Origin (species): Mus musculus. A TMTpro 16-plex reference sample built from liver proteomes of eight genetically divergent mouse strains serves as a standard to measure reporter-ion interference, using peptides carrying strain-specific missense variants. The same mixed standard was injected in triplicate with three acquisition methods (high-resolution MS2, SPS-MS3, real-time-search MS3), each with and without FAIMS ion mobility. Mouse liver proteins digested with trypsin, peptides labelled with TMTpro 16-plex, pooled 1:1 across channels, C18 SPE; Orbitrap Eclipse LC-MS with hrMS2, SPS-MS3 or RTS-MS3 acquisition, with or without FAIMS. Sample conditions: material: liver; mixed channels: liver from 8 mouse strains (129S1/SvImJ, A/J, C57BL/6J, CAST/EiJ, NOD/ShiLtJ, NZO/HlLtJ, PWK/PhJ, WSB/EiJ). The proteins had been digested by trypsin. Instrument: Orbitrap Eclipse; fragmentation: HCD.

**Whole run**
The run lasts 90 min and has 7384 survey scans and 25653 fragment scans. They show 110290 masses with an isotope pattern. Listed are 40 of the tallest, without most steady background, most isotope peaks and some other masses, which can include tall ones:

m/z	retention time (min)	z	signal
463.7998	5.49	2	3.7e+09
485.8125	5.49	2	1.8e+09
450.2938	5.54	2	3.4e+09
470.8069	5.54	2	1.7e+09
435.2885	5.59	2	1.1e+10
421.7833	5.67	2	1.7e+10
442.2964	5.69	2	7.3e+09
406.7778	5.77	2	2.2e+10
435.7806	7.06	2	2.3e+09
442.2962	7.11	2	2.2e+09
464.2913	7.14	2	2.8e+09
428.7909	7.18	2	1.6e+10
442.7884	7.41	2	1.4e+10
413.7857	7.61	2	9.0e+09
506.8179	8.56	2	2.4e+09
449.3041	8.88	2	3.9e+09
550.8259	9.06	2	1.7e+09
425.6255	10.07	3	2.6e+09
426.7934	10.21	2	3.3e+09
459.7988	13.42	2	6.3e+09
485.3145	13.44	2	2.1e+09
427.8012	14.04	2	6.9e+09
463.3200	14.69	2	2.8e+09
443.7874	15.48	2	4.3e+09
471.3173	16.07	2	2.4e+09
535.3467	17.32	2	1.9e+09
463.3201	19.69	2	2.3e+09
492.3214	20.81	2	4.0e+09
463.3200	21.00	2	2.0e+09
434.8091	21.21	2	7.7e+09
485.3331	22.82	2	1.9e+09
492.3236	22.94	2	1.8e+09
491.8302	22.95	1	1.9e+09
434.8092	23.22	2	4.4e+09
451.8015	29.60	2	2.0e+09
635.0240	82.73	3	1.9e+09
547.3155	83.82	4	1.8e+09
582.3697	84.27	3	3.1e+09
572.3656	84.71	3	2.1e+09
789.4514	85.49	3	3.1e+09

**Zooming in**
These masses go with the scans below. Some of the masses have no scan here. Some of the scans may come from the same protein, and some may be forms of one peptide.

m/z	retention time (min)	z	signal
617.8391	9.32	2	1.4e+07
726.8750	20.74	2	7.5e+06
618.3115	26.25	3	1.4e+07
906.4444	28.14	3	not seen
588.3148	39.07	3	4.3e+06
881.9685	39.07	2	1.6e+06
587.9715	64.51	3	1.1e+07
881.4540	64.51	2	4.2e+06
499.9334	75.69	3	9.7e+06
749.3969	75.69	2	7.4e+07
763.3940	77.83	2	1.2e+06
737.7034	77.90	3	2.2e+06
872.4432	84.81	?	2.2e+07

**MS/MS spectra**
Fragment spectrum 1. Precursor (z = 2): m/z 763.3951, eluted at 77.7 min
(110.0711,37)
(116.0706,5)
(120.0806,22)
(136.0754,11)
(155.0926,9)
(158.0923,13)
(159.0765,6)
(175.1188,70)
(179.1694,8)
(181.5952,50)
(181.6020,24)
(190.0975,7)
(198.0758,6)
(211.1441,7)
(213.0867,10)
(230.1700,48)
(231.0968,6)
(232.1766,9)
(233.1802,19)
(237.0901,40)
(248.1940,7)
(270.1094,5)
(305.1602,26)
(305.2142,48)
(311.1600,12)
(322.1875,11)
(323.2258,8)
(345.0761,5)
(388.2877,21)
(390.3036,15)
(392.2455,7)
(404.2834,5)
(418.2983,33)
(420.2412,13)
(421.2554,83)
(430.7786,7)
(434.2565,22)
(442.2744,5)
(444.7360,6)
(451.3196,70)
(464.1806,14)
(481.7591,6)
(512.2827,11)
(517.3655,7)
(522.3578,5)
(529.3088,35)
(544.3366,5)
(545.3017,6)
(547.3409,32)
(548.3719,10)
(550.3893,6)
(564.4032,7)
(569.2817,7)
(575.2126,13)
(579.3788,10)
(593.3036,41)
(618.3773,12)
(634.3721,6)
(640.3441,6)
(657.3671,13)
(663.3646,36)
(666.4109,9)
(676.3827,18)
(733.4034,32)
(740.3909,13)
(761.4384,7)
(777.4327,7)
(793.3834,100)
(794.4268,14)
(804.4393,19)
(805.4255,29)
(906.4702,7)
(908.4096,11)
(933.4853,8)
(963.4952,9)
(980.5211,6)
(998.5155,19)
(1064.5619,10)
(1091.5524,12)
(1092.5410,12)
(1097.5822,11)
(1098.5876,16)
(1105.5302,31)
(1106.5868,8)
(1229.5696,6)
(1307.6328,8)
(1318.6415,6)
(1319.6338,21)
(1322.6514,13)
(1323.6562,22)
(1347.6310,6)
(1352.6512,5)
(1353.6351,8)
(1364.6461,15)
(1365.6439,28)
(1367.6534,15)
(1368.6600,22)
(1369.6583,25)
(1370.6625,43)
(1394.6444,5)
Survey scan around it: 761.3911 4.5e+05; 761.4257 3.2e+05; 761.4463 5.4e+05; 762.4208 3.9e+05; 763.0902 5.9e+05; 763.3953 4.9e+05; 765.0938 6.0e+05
Proposed peptide: (tmtpro)-T(fo)LADAEGDVFR - 90%
Protein: Methylmalonate-semialdehyde/malonate-semialdehyde dehydrogenase [acylating], mitochondrial (Aldh6a1, Q9EQ20)
Fragment matches: imm(F) = 120.0806, y1-NH3+ = 158.0923, y1+ = 175.1188, y2-NH3+ = 305.1602, intact tag = 305.2142, y2+ = 322.1875, y3+ = 421.2554, b1+ = 434.2565, b2+ = 547.3409, y5+ = 593.3036, b3+ = 618.3773, b4+ = 733.4034, y7+ = 793.3834, b5+ = 804.4393, y8+ = 908.4096, b6+ = 933.4853, y10+ = 1092.5410, b8+ = 1105.5302

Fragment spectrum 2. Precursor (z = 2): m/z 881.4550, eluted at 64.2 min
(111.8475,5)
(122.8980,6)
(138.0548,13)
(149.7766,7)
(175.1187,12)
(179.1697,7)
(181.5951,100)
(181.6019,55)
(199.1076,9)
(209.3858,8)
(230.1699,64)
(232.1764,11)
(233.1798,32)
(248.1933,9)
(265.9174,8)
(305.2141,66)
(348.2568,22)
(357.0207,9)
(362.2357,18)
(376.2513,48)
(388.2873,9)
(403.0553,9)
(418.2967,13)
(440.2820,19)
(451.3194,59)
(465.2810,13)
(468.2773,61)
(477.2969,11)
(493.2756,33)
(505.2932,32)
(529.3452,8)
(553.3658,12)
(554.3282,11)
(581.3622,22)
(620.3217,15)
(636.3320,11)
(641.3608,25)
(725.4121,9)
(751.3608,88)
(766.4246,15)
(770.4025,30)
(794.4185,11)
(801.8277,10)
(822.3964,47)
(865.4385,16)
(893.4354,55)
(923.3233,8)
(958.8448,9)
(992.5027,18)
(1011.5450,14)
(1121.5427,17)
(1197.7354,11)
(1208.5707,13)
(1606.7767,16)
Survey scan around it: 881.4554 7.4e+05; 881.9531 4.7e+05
Proposed peptide: (tmtpro)-AEMDAAVESCK(tmtpro) - 99%
Protein: Methylmalonate-semialdehyde/malonate-semialdehyde dehydrogenase [acylating], mitochondrial (Aldh6a1, Q9EQ20)
Fragment matches: intact tag = 305.2141, a1+ = 348.2568, b1+ = 376.2513, y1+ = 451.3194, a2+ = 477.2969, b2+ = 505.2932, y2+ = 554.3282, b3+ = 636.3320, y3+ = 641.3608, b4+ = 751.3608, y4+ = 770.4025, b5+ = 822.3964, a6+ = 865.4385, b6+ = 893.4354, b7+ = 992.5027, y7+ = 1011.5450, b8+ = 1121.5427, b9+ = 1208.5707

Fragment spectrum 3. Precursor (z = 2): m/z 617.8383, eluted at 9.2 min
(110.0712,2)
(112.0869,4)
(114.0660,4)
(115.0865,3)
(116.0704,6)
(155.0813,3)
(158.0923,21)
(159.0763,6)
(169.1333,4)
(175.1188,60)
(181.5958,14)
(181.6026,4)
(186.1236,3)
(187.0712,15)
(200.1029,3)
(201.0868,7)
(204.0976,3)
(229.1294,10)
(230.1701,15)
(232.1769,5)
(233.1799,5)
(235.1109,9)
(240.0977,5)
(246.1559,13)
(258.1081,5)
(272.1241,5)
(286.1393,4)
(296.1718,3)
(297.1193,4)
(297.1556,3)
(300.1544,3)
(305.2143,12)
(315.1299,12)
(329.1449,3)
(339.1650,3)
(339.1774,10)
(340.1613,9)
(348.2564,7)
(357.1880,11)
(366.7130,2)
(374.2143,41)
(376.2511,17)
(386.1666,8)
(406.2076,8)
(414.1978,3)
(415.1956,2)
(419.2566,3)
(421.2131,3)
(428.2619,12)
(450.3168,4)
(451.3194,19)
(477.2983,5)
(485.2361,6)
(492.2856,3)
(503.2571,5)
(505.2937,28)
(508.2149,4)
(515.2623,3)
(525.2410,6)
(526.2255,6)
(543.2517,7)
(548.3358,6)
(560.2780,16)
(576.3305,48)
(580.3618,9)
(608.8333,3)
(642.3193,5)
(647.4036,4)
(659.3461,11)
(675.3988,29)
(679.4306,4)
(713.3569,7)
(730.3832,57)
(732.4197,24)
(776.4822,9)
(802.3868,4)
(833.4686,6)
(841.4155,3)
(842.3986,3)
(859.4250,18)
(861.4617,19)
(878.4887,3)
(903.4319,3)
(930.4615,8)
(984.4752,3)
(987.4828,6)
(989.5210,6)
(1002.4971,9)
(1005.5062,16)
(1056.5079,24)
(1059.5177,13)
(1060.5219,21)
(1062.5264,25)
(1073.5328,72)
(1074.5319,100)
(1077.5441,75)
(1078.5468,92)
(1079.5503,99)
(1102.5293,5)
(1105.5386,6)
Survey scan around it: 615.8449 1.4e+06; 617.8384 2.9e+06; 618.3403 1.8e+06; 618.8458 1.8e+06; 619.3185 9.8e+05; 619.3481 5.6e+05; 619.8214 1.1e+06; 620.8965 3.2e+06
Proposed peptide: (tmtpro)-AEAVGEQAR - 99%
Protein: Eukaryotic translation initiation factor 3 subunit B (Eif3b, Q8JZQ9)
Fragment matches: imm(R-NH3) = 112.0869, y1-NH3+ = 158.0923, y1+ = 175.1188, y2-NH3+ = 229.1294, y2+ = 246.1559, internal VGE = 286.1393, internal GEQ-H2O = 297.1193, internal EAV = 300.1544, intact tag = 305.2143, internal GEQ = 315.1299, internal EQA = 329.1449, a1+ = 348.2564, y3-NH3+ = 357.1880, y3+ = 374.2143, b1+ = 376.2511, internal GEQA = 386.1666, internal VGEQ = 414.1978, y8-H2O++ = 421.2131, a2+ = 477.2983, y4+ = 503.2571, b2+ = 505.2937, y5-NH3+ = 543.2517, a3+ = 548.3358, y5+ = 560.2780, b3+ = 576.3305, precursor-H2O++ = 608.8333, y6-NH3+ = 642.3193, a4+ = 647.4036, y6+ = 659.3461, b4+ = 675.3988, y7-NH3+ = 713.3569, y7+ = 730.3832, b5+ = 732.4197, a6+ = 833.4686, y8-H2O+ = 841.4155, y8-NH3+ = 842.3986, y8+ = 859.4250, b6+ = 861.4617, b7+ = 989.5210

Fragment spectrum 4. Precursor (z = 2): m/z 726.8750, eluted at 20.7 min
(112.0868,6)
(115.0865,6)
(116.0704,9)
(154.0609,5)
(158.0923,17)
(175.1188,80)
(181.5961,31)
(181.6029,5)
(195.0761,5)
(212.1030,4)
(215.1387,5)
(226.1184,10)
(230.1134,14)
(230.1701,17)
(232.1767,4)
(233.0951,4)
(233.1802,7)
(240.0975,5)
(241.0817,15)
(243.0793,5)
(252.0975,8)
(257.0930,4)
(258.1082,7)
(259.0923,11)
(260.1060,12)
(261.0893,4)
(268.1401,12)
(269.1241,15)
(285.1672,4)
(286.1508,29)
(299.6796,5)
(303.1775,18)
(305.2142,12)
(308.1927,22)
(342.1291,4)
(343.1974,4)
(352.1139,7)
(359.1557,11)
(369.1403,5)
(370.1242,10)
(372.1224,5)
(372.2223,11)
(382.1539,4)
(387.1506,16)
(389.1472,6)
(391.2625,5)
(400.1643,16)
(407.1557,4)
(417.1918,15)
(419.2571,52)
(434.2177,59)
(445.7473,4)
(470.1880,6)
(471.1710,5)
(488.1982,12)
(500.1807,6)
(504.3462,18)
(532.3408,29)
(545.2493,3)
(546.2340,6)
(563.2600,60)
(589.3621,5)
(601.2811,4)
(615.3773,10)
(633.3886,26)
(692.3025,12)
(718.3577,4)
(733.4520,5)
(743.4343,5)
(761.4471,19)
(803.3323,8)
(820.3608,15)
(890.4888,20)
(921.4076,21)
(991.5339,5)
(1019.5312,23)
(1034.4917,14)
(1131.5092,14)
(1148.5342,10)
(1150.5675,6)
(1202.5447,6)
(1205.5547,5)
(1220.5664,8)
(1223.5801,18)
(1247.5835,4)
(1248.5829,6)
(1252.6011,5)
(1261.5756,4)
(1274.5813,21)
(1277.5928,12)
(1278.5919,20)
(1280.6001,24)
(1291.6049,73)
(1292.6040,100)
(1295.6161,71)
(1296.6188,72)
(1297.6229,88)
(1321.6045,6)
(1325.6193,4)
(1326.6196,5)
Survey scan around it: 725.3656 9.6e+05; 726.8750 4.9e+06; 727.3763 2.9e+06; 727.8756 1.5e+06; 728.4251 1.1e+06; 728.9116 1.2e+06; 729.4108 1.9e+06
Proposed peptide: (tmtpro)-NLTQEEMQR - 99%
Protein: Eukaryotic translation initiation factor 3 subunit A (Eif3a, P23116)
Fragment matches: imm(R-NH3) = 112.0868, y1-NH3+ = 158.0923, y1+ = 175.1188, y2-H2O+ = 285.1672, y2-NH3+ = 286.1508, y2+ = 303.1775, intact tag = 305.2142, internal LTQ = 343.1974, internal TQE = 359.1557, internal QEE-H2O = 369.1403, internal QEE = 387.1506, internal EMQ = 389.1472, a1+ = 391.2625, y3-NH3+ = 417.1918, b1+ = 419.2571, y3+ = 434.2177, internal TQEE = 488.1982, a2+ = 504.3462, b2+ = 532.3408, y4-H2O+ = 545.2493, y4-NH3+ = 546.2340, y4+ = 563.2600, b3-H2O+ = 615.3773, b3+ = 633.3886, y5+ = 692.3025, precursor-NH3++ = 718.3577, a4+ = 733.4520, b4-H2O+ = 743.4343, b4+ = 761.4471, y6-NH3+ = 803.3323, y6+ = 820.3608, b5+ = 890.4888, y7+ = 921.4076, a6+ = 991.5339, b6+ = 1019.5312, y8+ = 1034.4917, b7+ = 1150.5675

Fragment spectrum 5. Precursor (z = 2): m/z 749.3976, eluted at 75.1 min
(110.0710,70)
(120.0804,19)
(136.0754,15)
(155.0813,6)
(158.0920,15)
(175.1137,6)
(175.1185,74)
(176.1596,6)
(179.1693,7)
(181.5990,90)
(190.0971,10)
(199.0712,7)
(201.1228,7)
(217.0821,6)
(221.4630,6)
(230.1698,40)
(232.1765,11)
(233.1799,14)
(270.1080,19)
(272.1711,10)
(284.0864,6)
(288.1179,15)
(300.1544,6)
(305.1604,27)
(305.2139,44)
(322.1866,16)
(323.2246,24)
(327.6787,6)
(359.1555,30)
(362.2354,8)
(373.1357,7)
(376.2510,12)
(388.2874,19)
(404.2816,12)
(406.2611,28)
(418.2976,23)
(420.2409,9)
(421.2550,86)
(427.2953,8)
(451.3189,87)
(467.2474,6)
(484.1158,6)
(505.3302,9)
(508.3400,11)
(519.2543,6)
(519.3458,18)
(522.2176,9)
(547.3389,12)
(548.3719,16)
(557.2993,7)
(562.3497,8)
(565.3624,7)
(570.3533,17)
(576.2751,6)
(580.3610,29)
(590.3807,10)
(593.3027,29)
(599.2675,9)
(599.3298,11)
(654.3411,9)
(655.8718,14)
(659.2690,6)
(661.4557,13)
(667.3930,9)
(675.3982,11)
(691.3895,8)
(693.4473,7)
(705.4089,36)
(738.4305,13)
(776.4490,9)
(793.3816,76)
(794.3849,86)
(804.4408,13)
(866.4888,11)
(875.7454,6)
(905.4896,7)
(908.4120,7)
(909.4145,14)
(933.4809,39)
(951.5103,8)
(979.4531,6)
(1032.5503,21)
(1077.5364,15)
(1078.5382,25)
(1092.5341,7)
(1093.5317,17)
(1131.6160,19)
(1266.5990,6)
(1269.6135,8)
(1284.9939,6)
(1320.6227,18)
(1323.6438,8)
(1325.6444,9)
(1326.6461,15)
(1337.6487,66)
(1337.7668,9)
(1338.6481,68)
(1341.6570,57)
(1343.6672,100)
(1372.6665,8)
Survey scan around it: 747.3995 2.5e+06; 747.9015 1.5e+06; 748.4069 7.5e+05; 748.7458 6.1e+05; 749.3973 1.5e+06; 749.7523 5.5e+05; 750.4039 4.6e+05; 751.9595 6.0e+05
Compared with scan 1, this peptide measures about 27.99 Da lighter. The peaks in common include scan 1's y1+, y2+, y3+, y5+, y7+, y8+ and y10+. Moved by the same mass: that scan's b1+ to 406.2611, b2+ to 519.3458, b3+ to 590.3807, b4+ to 705.4089, b5+ to 776.4490.
Proposed peptide: (tmtpro)-TLADAEGDVFR - 99%
Protein: Methylmalonate-semialdehyde/malonate-semialdehyde dehydrogenase [acylating], mitochondrial (Aldh6a1, Q9EQ20)
Fragment matches: imm(F) = 120.0804, y1-NH3+ = 158.0920, y1+ = 175.1185, internal LAD = 300.1544, y2-NH3+ = 305.1604, intact tag = 305.2139, y2+ = 322.1866, internal DAEG = 373.1357, b1+ = 406.2611, y3+ = 421.2550, y4-NH3+ = 519.2543, b2+ = 519.3458, y5-NH3+ = 576.2751, b3+ = 590.3807, y5+ = 593.3027, b4+ = 705.4089, b5+ = 776.4490, y7+ = 793.3816, b6+ = 905.4896, y8+ = 908.4120, y9+ = 979.4531, b8+ = 1077.5364, y10+ = 1092.5341

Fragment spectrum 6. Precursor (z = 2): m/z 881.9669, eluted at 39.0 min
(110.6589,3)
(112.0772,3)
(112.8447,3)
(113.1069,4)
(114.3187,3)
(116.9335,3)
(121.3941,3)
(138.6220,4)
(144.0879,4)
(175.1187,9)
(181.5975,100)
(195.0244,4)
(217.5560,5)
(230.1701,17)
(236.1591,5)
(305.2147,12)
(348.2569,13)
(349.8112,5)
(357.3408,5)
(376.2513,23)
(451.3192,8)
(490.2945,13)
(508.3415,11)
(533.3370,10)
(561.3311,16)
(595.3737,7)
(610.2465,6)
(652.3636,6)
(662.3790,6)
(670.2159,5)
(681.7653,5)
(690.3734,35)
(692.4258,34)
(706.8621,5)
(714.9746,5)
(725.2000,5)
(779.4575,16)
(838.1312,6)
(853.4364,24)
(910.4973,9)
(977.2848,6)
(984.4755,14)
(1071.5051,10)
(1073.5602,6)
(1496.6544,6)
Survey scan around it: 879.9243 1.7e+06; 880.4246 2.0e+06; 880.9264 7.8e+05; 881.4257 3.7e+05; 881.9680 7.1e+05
Proposed peptide: (tmtpro)-ANAEYMSPSGK(tmtpro) - 99%
Protein: Metaxin-2 (Mtx2, O88441)
Fragment matches: intact tag = 305.2147, a1+ = 348.2569, b1+ = 376.2513, y1+ = 451.3192, b2+ = 490.2945, y2+ = 508.3415, a3+ = 533.3370, b3+ = 561.3311, y3+ = 595.3737, a4+ = 662.3790, b4+ = 690.3734, y4+ = 692.4258, y5+ = 779.4575, b5+ = 853.4364, y6+ = 910.4973, b6+ = 984.4755, b7+ = 1071.5051, y7+ = 1073.5602

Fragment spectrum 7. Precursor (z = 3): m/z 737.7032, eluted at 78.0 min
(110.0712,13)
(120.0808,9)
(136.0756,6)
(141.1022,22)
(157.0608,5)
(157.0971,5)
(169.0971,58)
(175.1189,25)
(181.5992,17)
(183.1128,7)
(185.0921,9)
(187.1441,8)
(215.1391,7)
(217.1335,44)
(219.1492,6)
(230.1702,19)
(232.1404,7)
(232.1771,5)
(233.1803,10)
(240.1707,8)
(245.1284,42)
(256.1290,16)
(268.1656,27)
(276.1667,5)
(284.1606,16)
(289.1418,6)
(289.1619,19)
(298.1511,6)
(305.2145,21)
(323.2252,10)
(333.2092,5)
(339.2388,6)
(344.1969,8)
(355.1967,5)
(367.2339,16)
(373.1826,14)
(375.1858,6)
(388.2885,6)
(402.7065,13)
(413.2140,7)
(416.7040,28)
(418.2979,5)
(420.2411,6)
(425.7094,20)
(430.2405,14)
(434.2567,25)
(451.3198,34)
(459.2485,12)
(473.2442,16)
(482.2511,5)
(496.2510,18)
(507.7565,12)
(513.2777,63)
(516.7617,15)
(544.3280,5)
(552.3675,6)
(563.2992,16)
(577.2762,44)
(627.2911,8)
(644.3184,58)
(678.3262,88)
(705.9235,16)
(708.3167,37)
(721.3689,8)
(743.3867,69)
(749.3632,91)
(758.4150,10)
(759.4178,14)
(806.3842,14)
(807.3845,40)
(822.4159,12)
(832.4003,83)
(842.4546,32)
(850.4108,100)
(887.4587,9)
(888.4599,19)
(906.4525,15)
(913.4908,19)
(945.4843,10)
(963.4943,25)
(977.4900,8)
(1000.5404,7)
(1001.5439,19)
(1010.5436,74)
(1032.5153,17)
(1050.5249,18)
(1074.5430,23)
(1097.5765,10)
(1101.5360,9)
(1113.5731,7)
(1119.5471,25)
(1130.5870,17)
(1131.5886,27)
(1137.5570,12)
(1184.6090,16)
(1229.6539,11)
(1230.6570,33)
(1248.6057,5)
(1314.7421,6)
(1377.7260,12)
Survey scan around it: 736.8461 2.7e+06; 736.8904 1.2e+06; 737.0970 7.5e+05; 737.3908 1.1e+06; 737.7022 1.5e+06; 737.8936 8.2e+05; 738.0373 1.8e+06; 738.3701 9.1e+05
Proposed peptide: (tmtpro)-EEDATLSSPAVVMPTM(ox)GR - 99%
Protein: Methylmalonate-semialdehyde/malonate-semialdehyde dehydrogenase [acylating], mitochondrial (Aldh6a1, Q9EQ20)
Fragment matches: y1+ = 175.1189, y2+ = 232.1404, internal SPA = 256.1290, internal PAV = 268.1656, y5++ = 289.1418, intact tag = 305.2145, internal SPAV = 355.1967, internal PAVV = 367.2339, b1+ = 434.2567, y5-CH4SO+ = 513.2777, b2+ = 563.2992, y5+ = 577.2762, y6-CH4SO+ = 644.3184, b3+ = 678.3262, y6+ = 708.3167, a4+ = 721.3689, y7-CH4SO+ = 743.3867, b4+ = 749.3632, y7+ = 807.3845, a5+ = 822.4159, b5-H2O+ = 832.4003, y8-CH4SO+ = 842.4546, b5+ = 850.4108, y8+ = 906.4525, y9-CH4SO+ = 913.4908, b6-H2O+ = 945.4843, b6+ = 963.4943, y9+ = 977.4900, y10-CH4SO+ = 1010.5436, b7-H2O+ = 1032.5153, b7+ = 1050.5249, y10+ = 1074.5430, y11-CH4SO+ = 1097.5765, b8-H2O+ = 1119.5471, b8+ = 1137.5570, y12-CH4SO+ = 1184.6090, y12+ = 1248.6057

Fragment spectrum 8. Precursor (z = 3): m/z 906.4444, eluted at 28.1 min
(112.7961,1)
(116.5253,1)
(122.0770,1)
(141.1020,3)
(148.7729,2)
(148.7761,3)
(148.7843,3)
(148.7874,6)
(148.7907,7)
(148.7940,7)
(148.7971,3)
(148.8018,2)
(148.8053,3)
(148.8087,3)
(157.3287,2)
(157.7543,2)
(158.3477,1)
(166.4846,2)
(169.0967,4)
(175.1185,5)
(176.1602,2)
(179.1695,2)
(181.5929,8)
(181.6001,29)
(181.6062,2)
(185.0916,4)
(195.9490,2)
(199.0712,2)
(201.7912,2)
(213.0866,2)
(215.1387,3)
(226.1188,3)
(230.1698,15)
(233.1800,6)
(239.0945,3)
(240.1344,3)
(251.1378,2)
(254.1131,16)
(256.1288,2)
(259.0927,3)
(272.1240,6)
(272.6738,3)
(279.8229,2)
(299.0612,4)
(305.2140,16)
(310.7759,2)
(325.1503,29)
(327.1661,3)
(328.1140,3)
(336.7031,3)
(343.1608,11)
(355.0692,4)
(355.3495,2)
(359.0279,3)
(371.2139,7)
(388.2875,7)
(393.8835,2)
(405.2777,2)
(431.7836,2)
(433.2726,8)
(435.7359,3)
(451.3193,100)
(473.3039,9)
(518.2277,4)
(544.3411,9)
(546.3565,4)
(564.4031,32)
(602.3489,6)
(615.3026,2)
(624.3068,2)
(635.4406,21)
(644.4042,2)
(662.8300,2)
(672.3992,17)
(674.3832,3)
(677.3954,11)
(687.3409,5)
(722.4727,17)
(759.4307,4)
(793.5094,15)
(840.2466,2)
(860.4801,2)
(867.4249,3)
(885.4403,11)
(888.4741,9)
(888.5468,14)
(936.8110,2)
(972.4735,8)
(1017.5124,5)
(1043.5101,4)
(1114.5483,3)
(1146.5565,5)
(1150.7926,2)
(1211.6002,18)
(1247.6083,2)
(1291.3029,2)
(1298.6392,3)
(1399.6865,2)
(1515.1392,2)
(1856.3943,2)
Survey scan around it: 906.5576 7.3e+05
Proposed peptide: (tmtpro)-PAAQSEEETATSPAASPTPQSAER - 99%
Protein: Eukaryotic translation initiation factor 3 subunit B (Eif3b, Q8JZQ9)
Fragment matches: y1+ = 175.1185, intact tag = 305.2140, b2+ = 473.3039, b3+ = 544.3411, a4+ = 644.4042, b4+ = 672.3992, y6+ = 687.3409, b5+ = 759.4307, a6+ = 860.4801, y8-H2O+ = 867.4249, y8+ = 885.4403, b6+ = 888.4741, y9+ = 972.4735, b7+ = 1017.5124, y10+ = 1043.5101, y11+ = 1114.5483, b8+ = 1146.5565, y12+ = 1211.6002, b9+ = 1247.6083, y13+ = 1298.6392, y14+ = 1399.6865

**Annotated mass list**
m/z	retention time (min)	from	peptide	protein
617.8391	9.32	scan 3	(tmtpro)-AEAVGEQAR	Eif3b
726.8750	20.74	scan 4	(tmtpro)-NLTQEEMQR	Eif3a
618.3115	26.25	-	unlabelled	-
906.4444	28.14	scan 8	(tmtpro)-PAAQSEEETATSPAASPTPQSAER	Eif3b
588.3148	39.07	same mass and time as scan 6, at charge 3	(tmtpro)-ANAEYMSPSGK(tmtpro)	Mtx2
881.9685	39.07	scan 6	(tmtpro)-ANAEYMSPSGK(tmtpro)	Mtx2
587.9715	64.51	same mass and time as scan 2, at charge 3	(tmtpro)-AEMDAAVESCK(tmtpro)	Aldh6a1
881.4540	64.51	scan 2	(tmtpro)-AEMDAAVESCK(tmtpro)	Aldh6a1
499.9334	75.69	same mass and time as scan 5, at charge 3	(tmtpro)-TLADAEGDVFR	Aldh6a1
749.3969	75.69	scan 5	(tmtpro)-TLADAEGDVFR	Aldh6a1
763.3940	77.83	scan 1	(tmtpro)-T(fo)LADAEGDVFR	Aldh6a1
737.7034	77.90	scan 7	(tmtpro)-EEDATLSSPAVVMPTM(ox)GR	Aldh6a1
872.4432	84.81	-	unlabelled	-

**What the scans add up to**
- Scans 1, 2, 5 and 7: 3 peptides of Methylmalonate-semialdehyde/malonate-semialdehyde dehydrogenase [acylating], mitochondrial (Aldh6a1, Q9EQ20). These scans cover residues 77-87, 130-140 and 518-535 of its 535 residues.
- Scans 3 and 8: 2 peptides of Eukaryotic translation initiation factor 3 subunit B (Eif3b, Q8JZQ9). These scans cover residues 64-87 and 99-107 of its 803 residues.